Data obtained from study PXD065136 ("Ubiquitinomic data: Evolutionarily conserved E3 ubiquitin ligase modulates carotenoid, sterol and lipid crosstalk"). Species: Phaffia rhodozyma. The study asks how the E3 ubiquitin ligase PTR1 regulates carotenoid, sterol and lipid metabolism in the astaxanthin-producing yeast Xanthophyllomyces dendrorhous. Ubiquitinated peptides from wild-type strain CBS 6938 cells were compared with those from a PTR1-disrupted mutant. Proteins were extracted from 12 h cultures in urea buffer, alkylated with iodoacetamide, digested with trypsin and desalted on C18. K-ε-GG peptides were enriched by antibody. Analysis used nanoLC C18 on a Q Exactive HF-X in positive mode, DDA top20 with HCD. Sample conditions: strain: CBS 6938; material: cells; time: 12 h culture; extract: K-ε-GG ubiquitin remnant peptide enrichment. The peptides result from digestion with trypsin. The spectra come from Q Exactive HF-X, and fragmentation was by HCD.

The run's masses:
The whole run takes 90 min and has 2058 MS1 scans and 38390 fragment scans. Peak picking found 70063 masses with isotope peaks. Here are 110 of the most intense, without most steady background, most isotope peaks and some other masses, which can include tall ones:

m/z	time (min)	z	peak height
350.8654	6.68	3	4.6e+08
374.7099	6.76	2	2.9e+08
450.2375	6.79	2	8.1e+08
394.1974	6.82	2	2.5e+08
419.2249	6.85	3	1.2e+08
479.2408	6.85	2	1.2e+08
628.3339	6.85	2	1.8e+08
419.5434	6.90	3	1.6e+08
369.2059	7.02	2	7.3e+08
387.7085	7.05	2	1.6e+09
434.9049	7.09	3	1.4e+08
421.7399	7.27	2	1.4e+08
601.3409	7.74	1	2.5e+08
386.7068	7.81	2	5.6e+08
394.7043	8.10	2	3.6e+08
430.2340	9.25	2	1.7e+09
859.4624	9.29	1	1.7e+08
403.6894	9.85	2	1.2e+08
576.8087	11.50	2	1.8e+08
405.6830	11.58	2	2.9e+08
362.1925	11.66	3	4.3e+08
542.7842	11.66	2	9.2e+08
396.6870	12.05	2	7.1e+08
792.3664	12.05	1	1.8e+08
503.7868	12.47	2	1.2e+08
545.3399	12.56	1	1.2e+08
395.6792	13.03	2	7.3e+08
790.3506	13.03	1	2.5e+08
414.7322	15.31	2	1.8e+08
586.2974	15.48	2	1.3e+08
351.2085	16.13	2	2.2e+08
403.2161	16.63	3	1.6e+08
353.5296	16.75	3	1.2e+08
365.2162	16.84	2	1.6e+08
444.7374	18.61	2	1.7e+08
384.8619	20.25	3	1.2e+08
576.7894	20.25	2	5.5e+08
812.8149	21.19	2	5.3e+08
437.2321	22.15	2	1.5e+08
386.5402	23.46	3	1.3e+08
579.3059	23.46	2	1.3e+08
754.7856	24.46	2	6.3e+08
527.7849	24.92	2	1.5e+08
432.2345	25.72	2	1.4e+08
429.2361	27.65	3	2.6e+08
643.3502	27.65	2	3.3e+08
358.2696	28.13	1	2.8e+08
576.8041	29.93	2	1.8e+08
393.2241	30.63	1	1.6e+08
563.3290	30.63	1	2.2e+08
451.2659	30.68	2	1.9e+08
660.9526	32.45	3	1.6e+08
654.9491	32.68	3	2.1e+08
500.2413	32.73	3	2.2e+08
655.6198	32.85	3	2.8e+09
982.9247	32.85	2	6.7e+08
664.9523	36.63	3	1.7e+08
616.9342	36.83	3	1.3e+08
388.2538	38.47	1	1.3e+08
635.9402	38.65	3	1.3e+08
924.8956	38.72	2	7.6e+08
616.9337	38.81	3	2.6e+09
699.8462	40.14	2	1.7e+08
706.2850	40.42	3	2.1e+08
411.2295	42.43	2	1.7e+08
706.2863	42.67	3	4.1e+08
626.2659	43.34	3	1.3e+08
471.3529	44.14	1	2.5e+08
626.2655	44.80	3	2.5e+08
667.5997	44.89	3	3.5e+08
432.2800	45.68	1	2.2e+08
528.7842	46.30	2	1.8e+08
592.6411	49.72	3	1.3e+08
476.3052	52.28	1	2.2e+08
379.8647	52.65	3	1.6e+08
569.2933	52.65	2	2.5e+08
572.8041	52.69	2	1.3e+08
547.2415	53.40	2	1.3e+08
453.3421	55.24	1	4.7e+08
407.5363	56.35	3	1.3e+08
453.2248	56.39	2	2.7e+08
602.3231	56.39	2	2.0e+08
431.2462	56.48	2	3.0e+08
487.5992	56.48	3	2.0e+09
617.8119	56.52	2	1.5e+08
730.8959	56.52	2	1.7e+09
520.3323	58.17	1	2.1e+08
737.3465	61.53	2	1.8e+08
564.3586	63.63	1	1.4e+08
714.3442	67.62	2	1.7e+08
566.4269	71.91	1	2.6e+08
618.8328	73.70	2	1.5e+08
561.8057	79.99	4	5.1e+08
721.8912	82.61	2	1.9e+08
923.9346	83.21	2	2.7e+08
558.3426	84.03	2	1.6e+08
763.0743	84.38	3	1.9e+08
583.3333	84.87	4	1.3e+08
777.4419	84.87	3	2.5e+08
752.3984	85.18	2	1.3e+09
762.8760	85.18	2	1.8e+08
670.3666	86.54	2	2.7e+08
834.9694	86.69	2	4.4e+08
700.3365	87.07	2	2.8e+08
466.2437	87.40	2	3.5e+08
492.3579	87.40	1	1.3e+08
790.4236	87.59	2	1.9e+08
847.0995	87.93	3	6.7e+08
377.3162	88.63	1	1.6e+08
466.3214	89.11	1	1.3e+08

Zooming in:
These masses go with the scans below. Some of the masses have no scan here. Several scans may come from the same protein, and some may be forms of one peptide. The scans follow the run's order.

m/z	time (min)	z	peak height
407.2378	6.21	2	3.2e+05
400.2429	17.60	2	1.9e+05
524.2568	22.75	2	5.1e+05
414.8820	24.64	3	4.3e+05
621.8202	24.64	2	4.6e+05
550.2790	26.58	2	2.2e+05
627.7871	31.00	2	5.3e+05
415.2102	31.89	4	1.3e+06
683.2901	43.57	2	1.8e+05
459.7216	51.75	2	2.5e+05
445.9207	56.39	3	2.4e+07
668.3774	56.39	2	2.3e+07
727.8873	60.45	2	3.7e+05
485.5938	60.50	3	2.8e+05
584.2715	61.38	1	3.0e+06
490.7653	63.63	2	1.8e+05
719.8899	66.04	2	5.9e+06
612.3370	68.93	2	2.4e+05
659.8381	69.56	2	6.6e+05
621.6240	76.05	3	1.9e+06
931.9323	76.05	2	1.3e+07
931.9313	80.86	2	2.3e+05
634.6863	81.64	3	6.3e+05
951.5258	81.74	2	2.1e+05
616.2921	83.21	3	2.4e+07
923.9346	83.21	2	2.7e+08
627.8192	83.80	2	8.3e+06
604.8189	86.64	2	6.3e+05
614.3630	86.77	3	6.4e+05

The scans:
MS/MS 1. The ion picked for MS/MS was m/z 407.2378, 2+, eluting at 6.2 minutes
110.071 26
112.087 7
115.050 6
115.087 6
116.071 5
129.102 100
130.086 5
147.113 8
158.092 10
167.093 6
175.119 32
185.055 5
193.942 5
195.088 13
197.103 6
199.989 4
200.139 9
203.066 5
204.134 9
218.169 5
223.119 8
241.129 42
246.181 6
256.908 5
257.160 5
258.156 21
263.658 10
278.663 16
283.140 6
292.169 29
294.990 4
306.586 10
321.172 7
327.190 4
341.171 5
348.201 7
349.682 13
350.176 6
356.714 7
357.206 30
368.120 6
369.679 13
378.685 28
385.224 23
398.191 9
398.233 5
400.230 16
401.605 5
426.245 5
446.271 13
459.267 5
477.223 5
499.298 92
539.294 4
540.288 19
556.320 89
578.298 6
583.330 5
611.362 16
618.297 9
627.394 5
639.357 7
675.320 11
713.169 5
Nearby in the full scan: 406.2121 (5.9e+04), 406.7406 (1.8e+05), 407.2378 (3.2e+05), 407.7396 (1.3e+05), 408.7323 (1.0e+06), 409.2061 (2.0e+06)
What it could be:
1. TRPANVR - 99%
From: Uncharacterized conserved protein (A0A0F7SNF2, Phaffia rhodozyma)
Peak annotations: 556.320 y5, 241.129 b2-NH3, 175.119 y1, 258.156 b2, 540.288 b5, 278.663 y5++, 611.362 a6, 158.092 y1-NH3, 112.087 Imm-R-NH3, 356.714 y6++, 348.201 y6-NH3++, 639.357 b6, 283.140 int(PAN), 398.233 precursor-H2O++, 257.160 y2-NH3, 459.267 y4, 426.245 b4, 539.294 y5-NH3

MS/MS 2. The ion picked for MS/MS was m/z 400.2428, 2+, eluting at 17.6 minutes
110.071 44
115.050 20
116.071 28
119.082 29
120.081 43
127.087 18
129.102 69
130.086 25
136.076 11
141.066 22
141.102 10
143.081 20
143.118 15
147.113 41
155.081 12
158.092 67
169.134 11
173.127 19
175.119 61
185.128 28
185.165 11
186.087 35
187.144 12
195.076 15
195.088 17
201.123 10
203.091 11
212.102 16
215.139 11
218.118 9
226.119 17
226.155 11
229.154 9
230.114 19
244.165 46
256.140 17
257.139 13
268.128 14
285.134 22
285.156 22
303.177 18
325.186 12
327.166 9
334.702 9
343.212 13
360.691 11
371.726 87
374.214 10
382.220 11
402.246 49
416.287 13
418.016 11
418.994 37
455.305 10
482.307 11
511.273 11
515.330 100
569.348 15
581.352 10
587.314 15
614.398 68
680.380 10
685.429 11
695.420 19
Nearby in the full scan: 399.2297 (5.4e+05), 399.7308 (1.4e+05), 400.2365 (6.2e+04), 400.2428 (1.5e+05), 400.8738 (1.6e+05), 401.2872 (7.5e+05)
What it could be:
1. NAVIVQR - 99%
From: Protein tyrosine phosphatase SHP1/Cofactor for p97 ATPase-mediated vesicle membrane fusion (A0A0F7SJD7, Phaffia rhodozyma)
Peak annotations: 515.330 y4, 614.398 y5, 158.092 a2, 175.119 y1, 402.246 y3, 186.087 b2, 285.156 b3, 303.177 y2, 268.128 b3-NH3, 685.429 y6

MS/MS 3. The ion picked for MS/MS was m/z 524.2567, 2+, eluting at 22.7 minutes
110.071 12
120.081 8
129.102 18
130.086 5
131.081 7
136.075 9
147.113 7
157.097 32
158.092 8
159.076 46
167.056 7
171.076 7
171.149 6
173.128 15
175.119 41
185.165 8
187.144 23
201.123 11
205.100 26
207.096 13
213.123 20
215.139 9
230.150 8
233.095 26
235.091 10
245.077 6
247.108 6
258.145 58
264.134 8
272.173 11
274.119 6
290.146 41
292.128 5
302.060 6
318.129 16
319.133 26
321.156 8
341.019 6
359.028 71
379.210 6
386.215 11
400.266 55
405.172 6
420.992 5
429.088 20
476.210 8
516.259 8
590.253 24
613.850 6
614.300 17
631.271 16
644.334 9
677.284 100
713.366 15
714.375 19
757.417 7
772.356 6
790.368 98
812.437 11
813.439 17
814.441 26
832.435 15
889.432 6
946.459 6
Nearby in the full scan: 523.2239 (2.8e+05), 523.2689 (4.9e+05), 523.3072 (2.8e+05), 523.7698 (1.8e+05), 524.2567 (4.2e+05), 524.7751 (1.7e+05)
What it could be:
1. TGVLSNADDR - 99%
From: Predicted hydrolase (HAD superfamily) (A0A0F7SVT8, Phaffia rhodozyma)
Peak annotations: 677.284 y6, 790.368 y7, 258.145 b3, 159.076 b2, 175.119 y1, 290.146 y2, 590.253 y5, 476.210 y4, 158.092 y1-NH3, 230.150 a3, 131.081 a2, 405.172 y3, 946.459 y9, 889.432 y8, 772.356 y7-H2O

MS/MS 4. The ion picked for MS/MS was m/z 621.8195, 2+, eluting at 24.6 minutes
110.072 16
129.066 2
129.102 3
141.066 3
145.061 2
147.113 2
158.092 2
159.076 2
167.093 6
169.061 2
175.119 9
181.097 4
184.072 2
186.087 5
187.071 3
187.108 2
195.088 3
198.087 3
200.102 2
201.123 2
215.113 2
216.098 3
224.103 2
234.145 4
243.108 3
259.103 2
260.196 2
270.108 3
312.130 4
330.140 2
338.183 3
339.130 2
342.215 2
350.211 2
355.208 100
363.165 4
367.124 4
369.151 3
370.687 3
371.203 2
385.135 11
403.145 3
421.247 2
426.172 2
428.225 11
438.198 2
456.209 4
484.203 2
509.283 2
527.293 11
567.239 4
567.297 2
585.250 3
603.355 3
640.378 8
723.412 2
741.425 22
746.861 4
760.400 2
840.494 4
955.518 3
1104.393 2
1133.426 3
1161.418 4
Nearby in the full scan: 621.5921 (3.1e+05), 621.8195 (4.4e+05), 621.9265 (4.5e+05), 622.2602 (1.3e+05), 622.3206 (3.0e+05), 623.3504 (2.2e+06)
What it could be:
1. EGTDVTIVGHSK - 99%
From: Pyruvate dehydrogenase E1 component subunit beta (A0A0F7SLN6, Phaffia rhodozyma)
Peak annotations: 741.425 y7, 110.072 Imm-H, 385.135 b4-H2O, 428.225 y4, 527.293 y5, 640.378 y6, 840.494 y8, 234.145 y2, 955.518 y9, 270.108 b3-H2O, 585.250 b6-H2O, 187.071 b2, 129.102 y1-H2O, 403.145 b4, 169.061 b2-H2O, 371.203 y3, 723.412 y7-H2O, 147.113 y1, 509.283 y5-H2O, 159.076 a2, 484.203 b5-H2O

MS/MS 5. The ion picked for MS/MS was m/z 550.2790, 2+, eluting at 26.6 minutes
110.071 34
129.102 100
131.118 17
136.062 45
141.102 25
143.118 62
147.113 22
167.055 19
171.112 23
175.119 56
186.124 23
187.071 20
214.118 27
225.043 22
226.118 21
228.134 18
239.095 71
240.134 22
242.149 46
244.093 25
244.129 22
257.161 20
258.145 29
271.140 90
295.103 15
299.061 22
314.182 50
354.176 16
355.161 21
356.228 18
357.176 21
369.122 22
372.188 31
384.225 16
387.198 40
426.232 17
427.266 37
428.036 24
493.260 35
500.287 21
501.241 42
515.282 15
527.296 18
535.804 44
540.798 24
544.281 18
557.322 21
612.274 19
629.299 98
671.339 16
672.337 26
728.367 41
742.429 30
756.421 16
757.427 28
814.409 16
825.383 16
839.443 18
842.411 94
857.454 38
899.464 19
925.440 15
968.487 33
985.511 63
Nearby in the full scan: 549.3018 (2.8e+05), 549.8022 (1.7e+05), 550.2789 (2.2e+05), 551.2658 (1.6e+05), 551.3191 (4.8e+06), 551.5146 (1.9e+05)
What it could be:
1. SGINVQNPDR - 99%
From: Protein tyrosine phosphatase SHP1/Cofactor for p97 ATPase-mediated vesicle membrane fusion (A0A0F7SJD7, Phaffia rhodozyma)
Peak annotations: 629.299 y5, 842.411 y7, 175.119 y1, 501.241 y4, 728.367 y6, 387.198 y3, 372.188 b4, 258.145 b3, 240.134 b3-H2O, 355.161 b4-NH3, 612.274 y5-NH3, 384.225 int(GINV), 825.383 y7-NH3, 354.176 b4-H2O, 925.440 b9

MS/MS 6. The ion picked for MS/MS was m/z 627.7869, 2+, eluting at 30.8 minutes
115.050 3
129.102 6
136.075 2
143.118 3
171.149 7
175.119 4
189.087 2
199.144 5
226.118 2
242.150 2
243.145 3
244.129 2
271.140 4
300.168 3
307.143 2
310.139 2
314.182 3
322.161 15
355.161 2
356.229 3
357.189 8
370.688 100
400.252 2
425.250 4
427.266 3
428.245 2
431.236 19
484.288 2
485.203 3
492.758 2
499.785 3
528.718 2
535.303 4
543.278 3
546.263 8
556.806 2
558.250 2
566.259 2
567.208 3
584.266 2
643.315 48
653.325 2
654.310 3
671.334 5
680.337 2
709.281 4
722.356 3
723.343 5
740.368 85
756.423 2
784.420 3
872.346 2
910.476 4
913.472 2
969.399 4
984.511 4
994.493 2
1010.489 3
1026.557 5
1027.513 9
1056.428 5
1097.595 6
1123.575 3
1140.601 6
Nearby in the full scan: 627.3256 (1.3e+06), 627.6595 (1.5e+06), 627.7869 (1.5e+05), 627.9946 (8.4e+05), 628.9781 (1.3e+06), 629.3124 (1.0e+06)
What it could be:
1. VVSPYSAEDC(cam)K - 90%
From: Pyruvate dehydrogenase E1 component subunit beta (A0A0F7SLN6, Phaffia rhodozyma)
Peak annotations: 171.149 a2, 129.102 y1-H2O, 1056.428 y9, 199.144 b2, 709.281 y6, 969.399 y8, 485.203 y8++, 136.075 Imm-Y, 307.143 y2, 872.346 y7, 528.718 y9++

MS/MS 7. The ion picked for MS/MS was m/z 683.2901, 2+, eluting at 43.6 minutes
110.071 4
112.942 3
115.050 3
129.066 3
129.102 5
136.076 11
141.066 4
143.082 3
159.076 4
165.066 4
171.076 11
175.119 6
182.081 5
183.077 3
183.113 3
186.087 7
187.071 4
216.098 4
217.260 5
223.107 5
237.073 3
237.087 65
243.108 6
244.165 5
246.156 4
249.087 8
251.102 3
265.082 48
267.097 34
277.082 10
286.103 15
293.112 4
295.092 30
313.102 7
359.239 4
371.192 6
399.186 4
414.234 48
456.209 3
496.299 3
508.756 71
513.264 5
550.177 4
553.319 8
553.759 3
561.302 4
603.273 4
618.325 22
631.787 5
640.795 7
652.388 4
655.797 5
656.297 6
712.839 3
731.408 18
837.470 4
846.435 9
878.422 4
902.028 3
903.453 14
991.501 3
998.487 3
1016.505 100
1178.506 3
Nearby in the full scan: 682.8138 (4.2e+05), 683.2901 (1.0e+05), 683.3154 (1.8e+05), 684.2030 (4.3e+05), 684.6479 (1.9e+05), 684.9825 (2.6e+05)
What it could be: none found

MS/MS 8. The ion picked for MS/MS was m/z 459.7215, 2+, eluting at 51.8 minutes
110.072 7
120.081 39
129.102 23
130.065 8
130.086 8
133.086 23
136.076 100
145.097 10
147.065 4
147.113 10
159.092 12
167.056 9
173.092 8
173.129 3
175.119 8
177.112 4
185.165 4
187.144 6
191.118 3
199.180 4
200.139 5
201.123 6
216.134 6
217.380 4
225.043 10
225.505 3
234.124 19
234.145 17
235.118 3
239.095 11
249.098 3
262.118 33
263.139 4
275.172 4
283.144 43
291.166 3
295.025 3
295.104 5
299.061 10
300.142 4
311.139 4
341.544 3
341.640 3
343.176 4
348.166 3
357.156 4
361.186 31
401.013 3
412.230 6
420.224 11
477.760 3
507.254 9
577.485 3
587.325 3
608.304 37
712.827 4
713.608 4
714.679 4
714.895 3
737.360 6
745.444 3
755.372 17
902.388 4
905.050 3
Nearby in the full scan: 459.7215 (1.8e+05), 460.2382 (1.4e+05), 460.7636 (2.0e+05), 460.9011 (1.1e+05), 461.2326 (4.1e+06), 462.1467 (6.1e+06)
What it could be:
1. YFTSWSK - 99%
From: Glutamine-dependent NAD(+) synthetase (A0A0F7SLU4, Phaffia rhodozyma)
Peak annotations: 136.076 Imm-Y, 283.144 a2, 120.081 Imm-F, 608.304 y5, 129.102 y1-H2O, 234.145 y2, 755.372 y6, 159.092 Imm-W, 420.224 y3, 147.113 y1, 507.254 y4, 130.086 y1-NH3, 737.360 y6-H2O, 216.134 y2-H2O, 311.139 b2

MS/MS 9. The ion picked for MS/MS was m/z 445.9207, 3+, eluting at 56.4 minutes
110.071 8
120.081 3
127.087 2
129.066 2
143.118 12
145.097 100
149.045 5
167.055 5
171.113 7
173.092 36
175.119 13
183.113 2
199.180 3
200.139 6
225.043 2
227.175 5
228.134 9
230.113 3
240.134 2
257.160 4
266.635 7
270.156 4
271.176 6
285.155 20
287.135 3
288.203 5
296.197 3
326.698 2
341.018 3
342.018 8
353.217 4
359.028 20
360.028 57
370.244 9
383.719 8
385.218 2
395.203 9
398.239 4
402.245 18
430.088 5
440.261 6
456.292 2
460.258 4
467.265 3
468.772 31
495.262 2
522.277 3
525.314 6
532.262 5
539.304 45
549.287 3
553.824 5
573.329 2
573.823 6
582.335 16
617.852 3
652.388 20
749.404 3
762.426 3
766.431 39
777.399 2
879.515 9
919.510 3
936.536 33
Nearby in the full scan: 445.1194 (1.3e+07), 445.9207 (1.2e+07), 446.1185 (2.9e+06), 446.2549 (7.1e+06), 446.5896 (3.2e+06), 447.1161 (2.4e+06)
What it could be:
1. TAGGIGLNIHNIR - 99%
From: Ribonucleoside-diphosphate reductase (A0A0F7SUZ5, Phaffia rhodozyma)
Peak annotations: 145.097 a2, 539.304 y4, 766.431 y6, 173.092 b2, 936.536 y8, 468.772 y8++, 285.155 int(GLN), 652.388 y5, 402.245 y3, 582.335 y11++, 175.119 y1, 143.118 int(GI-CO), 879.515 y7, 228.134 int(LN), 383.719 y6++, 110.071 Imm-H, 171.113 int(GI), 440.261 y7++, 525.314 y9++, 573.823 y11-NH3++, 200.139 int(LN-CO), 271.176 y2-NH3, 288.203 y2, 553.824 y10++, 270.156 y4++, 460.258 y8-NH3++, 398.239 int(IGLN), 749.404 y6-NH3, 617.852 y12++, 919.510 y8-NH3, 287.135 b4, 230.113 b3, 522.277 y4-NH3, 129.066 int(AG), 326.698 y5++, 385.218 y3-NH3

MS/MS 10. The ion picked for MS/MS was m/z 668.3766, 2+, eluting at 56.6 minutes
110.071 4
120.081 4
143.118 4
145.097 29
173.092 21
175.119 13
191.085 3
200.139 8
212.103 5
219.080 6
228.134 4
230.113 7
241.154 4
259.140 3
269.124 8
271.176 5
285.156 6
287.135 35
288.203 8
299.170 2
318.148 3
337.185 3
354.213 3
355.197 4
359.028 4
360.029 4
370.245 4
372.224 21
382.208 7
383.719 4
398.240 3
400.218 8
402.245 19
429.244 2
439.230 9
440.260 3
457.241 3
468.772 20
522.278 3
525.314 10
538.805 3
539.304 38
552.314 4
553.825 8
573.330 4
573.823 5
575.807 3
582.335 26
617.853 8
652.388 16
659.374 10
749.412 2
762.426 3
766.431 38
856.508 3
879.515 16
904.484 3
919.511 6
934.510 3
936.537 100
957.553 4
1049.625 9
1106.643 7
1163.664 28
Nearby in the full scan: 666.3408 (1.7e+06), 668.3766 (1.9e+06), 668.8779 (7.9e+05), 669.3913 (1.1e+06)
Same neutral mass as scan 9, at another charge and at about the same time. Shared peaks include scan 9's y7, y7++, y8, y8++, y9++, y10++, y11++ and y12++.
What it could be:
1. TAGGIGLNIHNIR - 99%
From: Ribonucleoside-diphosphate reductase (A0A0F7SUZ5, Phaffia rhodozyma)
Peak annotations: 936.537 y8, 539.304 y4, 766.431 y6, 287.135 b4, 145.097 a2, 1163.664 y11, 582.335 y11++, 173.092 b2, 372.224 a5, 468.772 y8++, 402.245 y3, 652.388 y5, 879.515 y7, 175.119 y1, 659.374 precursor-H2O++, 525.314 y9++, 439.230 b6-H2O, 1049.625 y9, 269.124 b4-H2O, 617.853 y12++, 400.218 b5, 553.825 y10++, 200.139 int(LN-CO), 288.203 y2, 1106.643 y10, 382.208 b5-H2O, 230.113 b3, 285.156 int(GLN), 919.511 y8-NH3, 573.823 y11-NH3++, 271.176 y2-NH3, 212.103 b3-H2O, 228.134 int(LN), 110.071 Imm-H, 383.719 y6++, 552.314 b7-H2O, 259.140 a4, 398.240 int(IGLN), 440.260 y7++, 522.278 y4-NH3, 457.241 b6, 934.510 b10, 749.412 y6-NH3, 299.170 int(AGGI), 429.244 a6

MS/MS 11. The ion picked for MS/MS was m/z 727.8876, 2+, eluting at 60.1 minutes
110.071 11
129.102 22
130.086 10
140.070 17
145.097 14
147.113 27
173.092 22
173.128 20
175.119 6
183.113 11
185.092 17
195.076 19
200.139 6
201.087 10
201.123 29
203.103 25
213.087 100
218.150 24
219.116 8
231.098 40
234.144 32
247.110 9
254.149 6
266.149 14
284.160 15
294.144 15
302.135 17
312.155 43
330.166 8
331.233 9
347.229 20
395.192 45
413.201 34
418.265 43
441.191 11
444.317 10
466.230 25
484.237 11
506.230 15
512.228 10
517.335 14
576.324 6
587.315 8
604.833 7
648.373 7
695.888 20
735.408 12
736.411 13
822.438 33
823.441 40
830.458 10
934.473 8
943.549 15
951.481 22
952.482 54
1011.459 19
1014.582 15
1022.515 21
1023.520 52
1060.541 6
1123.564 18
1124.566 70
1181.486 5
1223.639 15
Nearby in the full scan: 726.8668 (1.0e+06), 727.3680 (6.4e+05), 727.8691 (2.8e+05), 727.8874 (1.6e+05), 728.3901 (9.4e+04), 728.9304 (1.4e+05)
What it could be:
1. M(ox)VGHAIEAADILAK - 99%
From: Pyruvate dehydrogenase E1 component subunit beta (A0A0F7SLN6, Phaffia rhodozyma)
Peak annotations: 413.201 b8++, 201.123 y2-NH3, 147.113 y1, 218.150 y2, 129.102 y1-H2O, 695.888 precursor-CH4SO++, 1011.459 b10, 1014.582 y10, 506.230 b10++, 943.549 y9, 183.113 b2-CH4SO, 110.071 Imm-H, 441.191 b4, 512.228 b5, 830.458 y8, 130.086 y1-NH3, 444.317 y4, 331.233 y3, 247.110 b2, 219.116 a2, 604.833 y12++, 576.324 y11++, 1060.541 b11-CH4SO, 200.139 y2-H2O
Likely co-fragmented peptide: ETVTAESSMVALSK, charge 2, m/z 726.87; its peaks: 231.098 b2, 234.144 y2, 330.166 b3, 347.229 y3, 418.265 y4, 517.335 y5, 648.373 y6, 735.408 y7, 822.438 y8, 951.481 y9, 1022.515 y10, 1123.564 y11

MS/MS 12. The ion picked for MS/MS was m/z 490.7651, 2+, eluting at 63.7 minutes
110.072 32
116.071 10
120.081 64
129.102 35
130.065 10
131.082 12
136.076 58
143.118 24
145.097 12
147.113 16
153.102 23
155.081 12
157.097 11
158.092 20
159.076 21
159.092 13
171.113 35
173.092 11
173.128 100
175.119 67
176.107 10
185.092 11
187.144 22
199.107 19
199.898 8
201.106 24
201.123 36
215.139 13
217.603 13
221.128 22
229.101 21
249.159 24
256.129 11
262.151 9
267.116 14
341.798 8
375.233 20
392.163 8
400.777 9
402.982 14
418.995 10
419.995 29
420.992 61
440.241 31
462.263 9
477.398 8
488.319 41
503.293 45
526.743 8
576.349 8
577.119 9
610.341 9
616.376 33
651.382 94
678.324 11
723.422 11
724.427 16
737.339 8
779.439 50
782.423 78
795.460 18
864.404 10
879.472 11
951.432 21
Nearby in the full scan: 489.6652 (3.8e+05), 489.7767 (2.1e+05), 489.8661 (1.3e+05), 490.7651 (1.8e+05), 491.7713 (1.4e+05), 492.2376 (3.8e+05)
What it could be: no confident match

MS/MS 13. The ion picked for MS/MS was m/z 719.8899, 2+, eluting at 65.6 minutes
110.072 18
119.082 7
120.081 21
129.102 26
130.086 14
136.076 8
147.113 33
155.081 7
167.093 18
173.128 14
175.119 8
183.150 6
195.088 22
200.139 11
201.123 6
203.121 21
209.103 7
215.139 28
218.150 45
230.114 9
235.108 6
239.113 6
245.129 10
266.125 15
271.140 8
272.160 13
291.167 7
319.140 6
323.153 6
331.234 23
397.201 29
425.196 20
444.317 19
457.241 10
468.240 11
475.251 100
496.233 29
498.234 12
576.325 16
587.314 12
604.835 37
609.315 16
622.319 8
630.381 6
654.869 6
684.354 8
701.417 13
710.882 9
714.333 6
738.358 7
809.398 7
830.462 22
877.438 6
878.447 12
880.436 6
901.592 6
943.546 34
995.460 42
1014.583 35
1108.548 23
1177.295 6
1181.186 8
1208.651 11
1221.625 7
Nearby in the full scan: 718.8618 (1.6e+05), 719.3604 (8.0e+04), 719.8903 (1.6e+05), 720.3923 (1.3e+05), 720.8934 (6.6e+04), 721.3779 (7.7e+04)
Relative to scan 11, this peptide measures about 16.00 Da lighter. The peaks in common include scan 11's y2, y3, y4, y8, y9, y10, y11++ and y12++. Shifted by that mass, divided by the ion's charge: scan 11's b4 to 425.196, b5 to 496.233, b10 to 995.460, b10++ to 498.234.
What it could be:
1. MVGHAIEAADILAK - 99%
From: Pyruvate dehydrogenase E1 component subunit beta (A0A0F7SLN6, Phaffia rhodozyma)
Peak annotations: 218.150 y2, 995.460 b10, 604.835 y12++, 1014.583 y10, 943.546 y9, 147.113 y1, 496.233 b5, 397.201 a4, 129.102 y1-H2O, 1108.548 b11, 331.234 y3, 830.462 y8, 195.088 int(GH), 203.121 a2, 425.196 b4, 444.317 y4, 110.072 Imm-H, 167.093 int(GH-CO), 609.315 b6, 576.325 y11++, 266.125 int(GHA), 130.086 y1-NH3, 701.417 y7, 498.234 b10++, 468.240 a5, 200.139 y2-H2O, 710.882 precursor-H2O++, 809.398 b8, 1221.625 b12, 738.358 b7, 209.103 int(HA), 630.381 y6, 201.123 y2-NH3, 880.436 b9

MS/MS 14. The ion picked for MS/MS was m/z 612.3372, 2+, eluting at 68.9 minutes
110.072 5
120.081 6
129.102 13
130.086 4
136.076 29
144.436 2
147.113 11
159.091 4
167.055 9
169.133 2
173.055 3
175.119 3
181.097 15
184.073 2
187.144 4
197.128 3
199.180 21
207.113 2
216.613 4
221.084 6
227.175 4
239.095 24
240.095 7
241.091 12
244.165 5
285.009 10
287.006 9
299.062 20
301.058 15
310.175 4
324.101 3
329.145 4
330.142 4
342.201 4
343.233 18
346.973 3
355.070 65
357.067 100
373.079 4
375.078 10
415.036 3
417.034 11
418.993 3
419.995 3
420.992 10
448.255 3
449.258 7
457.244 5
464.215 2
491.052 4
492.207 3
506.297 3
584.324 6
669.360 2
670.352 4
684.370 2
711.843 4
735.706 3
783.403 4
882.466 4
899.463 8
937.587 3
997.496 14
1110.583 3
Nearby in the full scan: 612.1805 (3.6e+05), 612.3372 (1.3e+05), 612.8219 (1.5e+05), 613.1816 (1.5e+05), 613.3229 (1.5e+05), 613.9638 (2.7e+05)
What it could be:
1. IIDVNYYPVK - 99%
From: Ribonucleoside-diphosphate reductase (A0A0F7SUZ5, Phaffia rhodozyma)
Peak annotations: 136.076 Imm-Y, 199.180 a2, 343.233 y3, 997.496 y8, 129.102 y1-H2O, 147.113 y1, 227.175 b2, 130.086 y1-NH3, 329.145 int(DVN), 342.201 b3, 783.403 y6, 882.466 y7, 506.297 y4, 492.207 int(DVNY), 1110.583 y9, 669.360 y5

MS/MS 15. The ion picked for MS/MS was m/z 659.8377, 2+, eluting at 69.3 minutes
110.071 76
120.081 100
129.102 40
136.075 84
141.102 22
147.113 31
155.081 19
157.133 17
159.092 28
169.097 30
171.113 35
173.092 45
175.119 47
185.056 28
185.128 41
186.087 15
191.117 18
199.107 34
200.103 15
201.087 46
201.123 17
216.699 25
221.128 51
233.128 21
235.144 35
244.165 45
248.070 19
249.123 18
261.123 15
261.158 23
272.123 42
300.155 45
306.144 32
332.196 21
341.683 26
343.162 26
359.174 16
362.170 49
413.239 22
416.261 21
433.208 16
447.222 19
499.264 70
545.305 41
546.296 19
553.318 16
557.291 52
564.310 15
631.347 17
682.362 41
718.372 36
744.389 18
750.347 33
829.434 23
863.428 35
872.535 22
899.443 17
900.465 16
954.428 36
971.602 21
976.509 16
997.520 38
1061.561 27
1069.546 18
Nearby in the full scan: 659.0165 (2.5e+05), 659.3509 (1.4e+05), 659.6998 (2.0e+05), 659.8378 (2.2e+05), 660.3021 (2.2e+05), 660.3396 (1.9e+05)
What it could be:
1. AEAALLC(cam)SIENK - 90%
From: Ribonucleoside-diphosphate reductase (A0A0F7SUZ5, Phaffia rhodozyma)
Peak annotations: 201.087 b2, 173.092 a2, 272.123 b3, 129.102 y1-H2O, 863.428 y7, 750.347 y6, 147.113 y1, 343.162 b4, 261.158 y2, 976.509 y8

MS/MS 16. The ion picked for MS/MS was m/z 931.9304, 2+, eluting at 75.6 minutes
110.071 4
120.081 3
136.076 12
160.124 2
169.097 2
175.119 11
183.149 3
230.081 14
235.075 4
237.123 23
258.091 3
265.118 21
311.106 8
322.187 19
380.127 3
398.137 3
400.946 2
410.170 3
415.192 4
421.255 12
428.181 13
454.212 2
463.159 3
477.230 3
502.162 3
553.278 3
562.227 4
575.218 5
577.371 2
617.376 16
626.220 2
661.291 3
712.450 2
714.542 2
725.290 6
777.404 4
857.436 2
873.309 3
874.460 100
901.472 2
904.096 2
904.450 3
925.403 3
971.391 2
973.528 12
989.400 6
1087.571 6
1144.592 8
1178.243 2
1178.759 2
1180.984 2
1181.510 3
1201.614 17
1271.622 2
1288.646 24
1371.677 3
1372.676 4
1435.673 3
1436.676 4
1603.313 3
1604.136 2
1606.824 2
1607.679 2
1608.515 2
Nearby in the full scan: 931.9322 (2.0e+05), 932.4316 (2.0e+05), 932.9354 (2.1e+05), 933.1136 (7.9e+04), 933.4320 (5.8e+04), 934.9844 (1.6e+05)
What it could be:
1. TYYM(ox)SGGNVPC(cam)PVVFR - 99%
From: Pyruvate dehydrogenase E1 component subunit beta (A0A0F7SLN6, Phaffia rhodozyma)
Peak annotations: 874.460 y7, 1288.646 y12, 237.123 a2, 265.118 b2, 322.187 y2, 1201.614 y11, 617.376 y5, 428.181 b3, 136.076 Imm-Y, 973.528 y8, 421.255 y3, 175.119 y1, 311.106 int(YM(ox)), 1144.592 y10, 989.400 b9, 1087.571 y9, 575.218 b4, 235.075 int(M(ox)S), 777.404 y6, 1372.676 y13-CH4SO M+1, 1436.676 y13 M+1, 1435.673 y13, 120.081 Imm-F, 1371.677 y13-CH4SO, 398.137 int(YM(ox)S), 258.091 int(PC(cam)), 410.170 b3-H2O, 553.278 int(PC(cam)PVV), 873.309 b8-NH3, 925.403 b9-CH4SO, 380.127 int(YM(ox)S-H2O), 1271.622 y12-NH3, 857.436 y7-NH3, 454.212 int(VPC(cam)P), 971.391 b9-H2O

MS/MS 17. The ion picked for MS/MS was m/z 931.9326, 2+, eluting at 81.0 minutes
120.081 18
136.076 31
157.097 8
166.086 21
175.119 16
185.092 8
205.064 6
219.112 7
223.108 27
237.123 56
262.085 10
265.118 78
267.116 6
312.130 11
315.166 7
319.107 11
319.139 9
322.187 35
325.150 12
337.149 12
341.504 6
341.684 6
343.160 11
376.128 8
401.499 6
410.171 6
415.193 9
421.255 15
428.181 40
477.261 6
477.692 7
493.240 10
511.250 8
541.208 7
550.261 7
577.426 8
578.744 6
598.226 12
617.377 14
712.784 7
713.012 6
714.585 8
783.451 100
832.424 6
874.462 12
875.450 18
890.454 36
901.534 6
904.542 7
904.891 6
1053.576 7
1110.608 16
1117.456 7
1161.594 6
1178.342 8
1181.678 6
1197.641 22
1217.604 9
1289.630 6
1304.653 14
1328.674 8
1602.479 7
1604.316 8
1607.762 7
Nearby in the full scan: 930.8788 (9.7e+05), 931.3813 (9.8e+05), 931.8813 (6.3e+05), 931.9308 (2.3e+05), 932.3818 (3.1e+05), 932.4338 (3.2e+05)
The same precursor as scan 16, but 5 min later. A modification may sit on another residue here, which would move the fragments between the two sites. Shared peaks include that scan's b2, b3, y1, y2, y3 and y5.
What it could be:
1. TYYMSGGNVP(ox)C(cam)PVVFR - 95%
From: Pyruvate dehydrogenase E1 component subunit beta (A0A0F7SLN6, Phaffia rhodozyma)
Peak annotations: 265.118 b2, 237.123 a2, 428.181 b3, 890.454 y7, 322.187 y2, 136.076 Imm-Y, 120.081 Imm-F, 175.119 y1, 421.255 y3, 617.377 y5, 1217.604 y11, 541.208 b4-H2O, 410.171 b3-H2O

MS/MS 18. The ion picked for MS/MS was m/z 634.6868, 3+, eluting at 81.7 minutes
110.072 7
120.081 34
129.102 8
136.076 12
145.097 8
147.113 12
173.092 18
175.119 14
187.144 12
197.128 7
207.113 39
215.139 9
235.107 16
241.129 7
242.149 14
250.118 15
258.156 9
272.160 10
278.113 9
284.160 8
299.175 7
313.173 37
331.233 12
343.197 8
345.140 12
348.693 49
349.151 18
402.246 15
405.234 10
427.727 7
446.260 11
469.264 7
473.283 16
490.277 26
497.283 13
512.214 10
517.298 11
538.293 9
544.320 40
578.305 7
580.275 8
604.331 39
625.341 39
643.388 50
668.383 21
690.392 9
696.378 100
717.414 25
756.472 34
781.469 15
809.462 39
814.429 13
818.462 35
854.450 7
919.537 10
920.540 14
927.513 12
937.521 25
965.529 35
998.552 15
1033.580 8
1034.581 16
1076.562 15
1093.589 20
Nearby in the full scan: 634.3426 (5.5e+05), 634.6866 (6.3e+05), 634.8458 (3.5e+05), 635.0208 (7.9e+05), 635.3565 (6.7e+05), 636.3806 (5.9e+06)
What it could be:
1. TRPAAQAIQFTLSADAIK - 99%
From: Ribonucleoside-diphosphate reductase (A0A0F7SUZ5, Phaffia rhodozyma)
Peak annotations: 696.378 b7, 348.693 b7++, 809.462 b8, 604.331 y6, 625.341 b6, 313.173 b6++, 965.529 y9, 818.462 y8, 120.081 Imm-F, 717.414 y7, 937.521 b9, 668.383 a7, 1093.589 y10, 1076.562 y10-NH3, 781.469 a8, 242.149 int(IQ), 497.283 b5, 345.140 int(SADA), 147.113 y1, 187.144 int(TL-CO), 331.233 y3, 446.260 y4, 517.298 y5, 405.234 b8++, 272.160 int(LSA), 538.293 y10-H2O++, 215.139 int(TL), 258.156 b2, 129.102 y1-H2O, 241.129 b2-NH3, 469.264 b9++, 197.128 int(TL-H2O)

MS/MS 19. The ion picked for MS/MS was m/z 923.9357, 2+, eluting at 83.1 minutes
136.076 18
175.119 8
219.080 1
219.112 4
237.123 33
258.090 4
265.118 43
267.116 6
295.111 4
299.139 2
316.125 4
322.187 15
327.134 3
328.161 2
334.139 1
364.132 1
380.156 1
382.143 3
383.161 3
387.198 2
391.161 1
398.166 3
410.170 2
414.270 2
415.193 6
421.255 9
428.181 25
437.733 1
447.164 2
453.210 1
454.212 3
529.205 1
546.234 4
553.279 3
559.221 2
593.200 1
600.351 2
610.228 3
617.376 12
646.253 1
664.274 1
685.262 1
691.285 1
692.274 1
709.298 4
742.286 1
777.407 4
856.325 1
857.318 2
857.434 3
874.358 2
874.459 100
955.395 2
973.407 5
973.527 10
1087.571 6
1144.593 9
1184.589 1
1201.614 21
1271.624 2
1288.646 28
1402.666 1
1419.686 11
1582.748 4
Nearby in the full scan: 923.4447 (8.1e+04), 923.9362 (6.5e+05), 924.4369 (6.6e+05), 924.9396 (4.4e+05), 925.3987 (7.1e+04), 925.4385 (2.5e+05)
Relative to scan 16, the neutral mass is about 15.99 Da lighter. Shared peaks include scan 16's y5, y6, y7, y8, y9, y10, y11 and y12. Moved by the same mass: scan 16's b4 to 559.221, b9 to 973.407, y13 to 1419.686.
What it could be:
1. TYYMSGGNVPC(cam)PVVFR - 99%
From: Pyruvate dehydrogenase E1 component subunit beta (A0A0F7SLN6, Phaffia rhodozyma)
Peak annotations: 874.459 y7, 265.118 b2, 237.123 a2, 1288.646 y12, 428.181 b3, 1201.614 y11, 136.076 Imm-Y, 322.187 y2, 617.376 y5, 1419.686 y13, 973.527 y8, 421.255 y3, 1144.593 y10, 175.119 y1, 1087.571 y9, 267.116 int(YM-CO), 973.407 b9, 295.111 int(YM), 1582.748 y14, 258.090 int(PC(cam)), 316.125 int(SGGN), 777.407 y6, 454.212 int(VPC(cam)P), 327.134 int(YY), 382.143 int(YMS), 857.434 y7-NH3, 553.279 int(PC(cam)PVV), 1271.624 y12-NH3, 857.318 b8-NH3, 299.139 int(YY-CO), 410.170 b3-H2O, 955.395 b9-H2O, 559.221 b4, 600.351 y5-NH3, 328.161 int(GGNV), 219.080 int(MS), 364.132 int(YMS-H2O), 856.325 b8-H2O, 742.286 b7-H2O, 685.262 b6-H2O, 646.253 b5, 1184.589 y11-NH3, 1402.666 y13-NH3

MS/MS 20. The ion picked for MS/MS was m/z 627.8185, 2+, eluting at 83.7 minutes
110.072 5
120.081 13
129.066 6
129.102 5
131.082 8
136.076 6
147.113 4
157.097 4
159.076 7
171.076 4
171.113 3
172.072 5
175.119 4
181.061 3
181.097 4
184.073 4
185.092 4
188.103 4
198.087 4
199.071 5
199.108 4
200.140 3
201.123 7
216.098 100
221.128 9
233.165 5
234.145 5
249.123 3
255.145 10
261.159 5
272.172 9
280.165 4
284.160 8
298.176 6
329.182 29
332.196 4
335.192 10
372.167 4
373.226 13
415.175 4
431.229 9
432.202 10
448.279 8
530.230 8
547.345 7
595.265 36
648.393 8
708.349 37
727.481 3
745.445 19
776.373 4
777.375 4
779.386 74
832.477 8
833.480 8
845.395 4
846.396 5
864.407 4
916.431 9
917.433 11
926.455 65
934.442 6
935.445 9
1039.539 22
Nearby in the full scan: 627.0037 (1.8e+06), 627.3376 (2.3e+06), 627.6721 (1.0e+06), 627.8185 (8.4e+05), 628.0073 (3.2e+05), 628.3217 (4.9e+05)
What it could be:
1. TNLFAIYC(cam)PR - 99%
From: Guanine nucleotide exchange factor (A0A0F7SEI8, Phaffia rhodozyma)
Peak annotations: 216.098 b2, 779.386 y6, 926.455 y7, 708.349 y5, 595.265 y4, 329.182 b3, 1039.539 y8, 120.081 Imm-F, 432.202 y3, 255.145 y2-NH3, 272.172 y2, 136.076 Imm-Y, 233.165 int(LF-CO), 199.071 b2-NH3, 261.159 int(LF), 415.175 y3-NH3, 188.103 a2, 332.196 int(LFA), 175.119 y1, 198.087 b2-H2O
Likely co-fragmented peptide: SAAYHVFSALSPTVLTSK, charge 3, m/z 627.00; its peaks: 147.113 y1, 159.076 b2, 234.145 y2, 335.192 y3, 448.279 y4, 547.345 y5, 648.393 y6, 745.445 y7, 776.373 b7, 832.477 y8, 934.442 b9

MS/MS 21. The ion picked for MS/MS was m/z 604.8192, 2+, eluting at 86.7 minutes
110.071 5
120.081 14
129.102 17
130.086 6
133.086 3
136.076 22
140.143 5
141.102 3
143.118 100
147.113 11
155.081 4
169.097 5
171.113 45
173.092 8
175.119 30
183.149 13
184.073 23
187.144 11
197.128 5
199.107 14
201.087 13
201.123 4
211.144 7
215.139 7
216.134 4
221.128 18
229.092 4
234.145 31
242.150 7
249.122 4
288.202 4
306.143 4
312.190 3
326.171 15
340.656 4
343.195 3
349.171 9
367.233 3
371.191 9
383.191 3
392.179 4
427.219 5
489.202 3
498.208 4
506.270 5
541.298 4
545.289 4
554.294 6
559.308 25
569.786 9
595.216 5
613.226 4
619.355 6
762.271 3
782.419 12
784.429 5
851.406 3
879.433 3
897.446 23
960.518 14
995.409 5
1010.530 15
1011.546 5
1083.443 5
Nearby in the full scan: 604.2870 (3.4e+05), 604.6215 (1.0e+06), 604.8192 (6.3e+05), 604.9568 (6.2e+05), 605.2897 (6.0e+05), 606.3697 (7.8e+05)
What it could be:
1. TFGMELIEIR - 90%
From: MAGE protein (A0A0F7SJM9, Phaffia rhodozyma)
Peak annotations: 175.119 y1, 221.128 a2, 960.518 y8, 120.081 Imm-F, 554.294 y9++, 288.202 y2, 545.289 y9-H2O++, 306.143 b3, 249.122 b2

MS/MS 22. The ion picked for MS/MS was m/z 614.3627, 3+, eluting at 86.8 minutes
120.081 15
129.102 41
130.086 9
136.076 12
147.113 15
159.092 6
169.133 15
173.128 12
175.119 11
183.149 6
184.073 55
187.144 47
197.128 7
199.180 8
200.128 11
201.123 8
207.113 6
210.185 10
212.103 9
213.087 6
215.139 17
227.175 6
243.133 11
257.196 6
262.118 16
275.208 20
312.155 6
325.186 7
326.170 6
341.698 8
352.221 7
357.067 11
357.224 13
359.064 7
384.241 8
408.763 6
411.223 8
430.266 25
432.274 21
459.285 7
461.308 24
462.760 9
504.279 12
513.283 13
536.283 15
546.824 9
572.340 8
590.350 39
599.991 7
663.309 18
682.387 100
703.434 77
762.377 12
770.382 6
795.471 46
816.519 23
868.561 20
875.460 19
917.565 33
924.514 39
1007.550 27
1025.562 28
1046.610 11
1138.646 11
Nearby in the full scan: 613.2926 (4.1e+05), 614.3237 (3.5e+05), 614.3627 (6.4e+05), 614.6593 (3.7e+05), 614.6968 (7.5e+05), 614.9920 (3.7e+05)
What it could be:
1. SIRPLDIETIIESVKK - 99%
From: Pyruvate dehydrogenase E1 component subunit beta (A0A0F7SLN6, Phaffia rhodozyma)
Peak annotations: 682.387 b6, 703.434 y6, 187.144 int(TI-CO), 795.471 b7, 129.102 y1-H2O, 590.350 y5, 924.514 b8, 917.565 y8, 1025.562 b9, 1007.550 b9-H2O, 461.308 y4, 816.519 y7, 275.208 y2, 215.139 int(TI), 147.113 y1, 357.224 b3, 513.283 b9++, 173.128 a2, 504.279 b9-H2O++, 1046.610 y9, 1138.646 b10, 243.133 int(IE), 462.760 b8++, 130.086 y1-NH3, 201.123 b2, 572.340 y5-H2O, 341.698 b6++, 199.180 int(II-CO), 352.221 y6++, 459.285 y8++, 197.128 int(TI-H2O), 326.170 int(PLD), 227.175 int(II), 257.196 y2-H2O, 408.763 y7++

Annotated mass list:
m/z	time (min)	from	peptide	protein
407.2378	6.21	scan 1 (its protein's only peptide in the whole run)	TRPANVR	Uncharacterized conserved protein (A0A0F7SNF2) (rests on one peptide)
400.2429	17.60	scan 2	NAVIVQR	Protein tyrosine phosphatase SHP1/Cofactor for p97 ATPase-mediated vesicle membrane fusion (A0A0F7SJD7)
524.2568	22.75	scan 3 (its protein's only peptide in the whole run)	TGVLSNADDR	Predicted hydrolase (HAD superfamily) (A0A0F7SVT8) (rests on one peptide)
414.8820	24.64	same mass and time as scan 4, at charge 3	EGTDVTIVGHSK	Pyruvate dehydrogenase E1 component subunit beta (A0A0F7SLN6)
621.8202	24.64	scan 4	EGTDVTIVGHSK	Pyruvate dehydrogenase E1 component subunit beta (A0A0F7SLN6)
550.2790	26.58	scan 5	SGINVQNPDR	Protein tyrosine phosphatase SHP1/Cofactor for p97 ATPase-mediated vesicle membrane fusion (A0A0F7SJD7)
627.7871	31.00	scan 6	VVSPYSAEDC(cam)K	Pyruvate dehydrogenase E1 component subunit beta (A0A0F7SLN6)
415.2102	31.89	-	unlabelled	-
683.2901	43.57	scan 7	unlabelled	-
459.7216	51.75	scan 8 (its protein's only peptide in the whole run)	YFTSWSK	Glutamine-dependent NAD(+) synthetase (A0A0F7SLU4) (rests on one peptide)
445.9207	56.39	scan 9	TAGGIGLNIHNIR	Ribonucleoside-diphosphate reductase (A0A0F7SUZ5)
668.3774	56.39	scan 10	TAGGIGLNIHNIR	Ribonucleoside-diphosphate reductase (A0A0F7SUZ5)
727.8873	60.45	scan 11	M(ox)VGHAIEAADILAK	Pyruvate dehydrogenase E1 component subunit beta (A0A0F7SLN6)
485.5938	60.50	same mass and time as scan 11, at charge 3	M(ox)VGHAIEAADILAK	Pyruvate dehydrogenase E1 component subunit beta (A0A0F7SLN6)
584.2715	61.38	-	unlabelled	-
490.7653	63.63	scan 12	unlabelled	-
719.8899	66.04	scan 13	MVGHAIEAADILAK	Pyruvate dehydrogenase E1 component subunit beta (A0A0F7SLN6)
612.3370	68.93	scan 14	IIDVNYYPVK	Ribonucleoside-diphosphate reductase (A0A0F7SUZ5)
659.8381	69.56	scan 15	AEAALLC(cam)SIENK	Ribonucleoside-diphosphate reductase (A0A0F7SUZ5)
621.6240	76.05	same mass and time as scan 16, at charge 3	TYYM(ox)SGGNVPC(cam)PVVFR	Pyruvate dehydrogenase E1 component subunit beta (A0A0F7SLN6)
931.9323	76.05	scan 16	TYYM(ox)SGGNVPC(cam)PVVFR	Pyruvate dehydrogenase E1 component subunit beta (A0A0F7SLN6)
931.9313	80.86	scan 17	TYYMSGGNVP(ox)C(cam)PVVFR	Pyruvate dehydrogenase E1 component subunit beta (A0A0F7SLN6)
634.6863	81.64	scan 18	TRPAAQAIQFTLSADAIK	Ribonucleoside-diphosphate reductase (A0A0F7SUZ5)
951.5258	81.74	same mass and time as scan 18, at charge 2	TRPAAQAIQFTLSADAIK	Ribonucleoside-diphosphate reductase (A0A0F7SUZ5)
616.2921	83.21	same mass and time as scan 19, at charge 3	TYYMSGGNVPC(cam)PVVFR	Pyruvate dehydrogenase E1 component subunit beta (A0A0F7SLN6)
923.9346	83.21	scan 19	TYYMSGGNVPC(cam)PVVFR	Pyruvate dehydrogenase E1 component subunit beta (A0A0F7SLN6)
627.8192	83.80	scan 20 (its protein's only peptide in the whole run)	TNLFAIYC(cam)PR	Guanine nucleotide exchange factor (A0A0F7SEI8) (rests on one peptide)
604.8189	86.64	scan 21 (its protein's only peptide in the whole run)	TFGMELIEIR	MAGE protein (A0A0F7SJM9) (rests on one peptide)
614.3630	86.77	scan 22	SIRPLDIETIIESVKK	Pyruvate dehydrogenase E1 component subunit beta (A0A0F7SLN6)

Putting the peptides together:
- Scans 2 and 5: 2 peptides of Protein tyrosine phosphatase SHP1/Cofactor for p97 ATPase-mediated vesicle membrane fusion (A0A0F7SJD7, Phaffia rhodozyma). These scans cover residues 171-180 and 460-466 of its 468 residues.
- Scans 4, 6, 11, 13, 16, 17, 19 and 22: 5 peptides of Pyruvate dehydrogenase E1 component subunit beta (A0A0F7SLN6, Phaffia rhodozyma). These scans cover residues 147-162, 191-201, 250-275 and 287-302 of its 377 residues.
- Scans 9, 10, 14, 15 and 18: 4 peptides of Ribonucleoside-diphosphate reductase (A0A0F7SUZ5, Phaffia rhodozyma). These scans cover residues 244-256, 479-488, 740-757 and 873-884 of its 892 residues.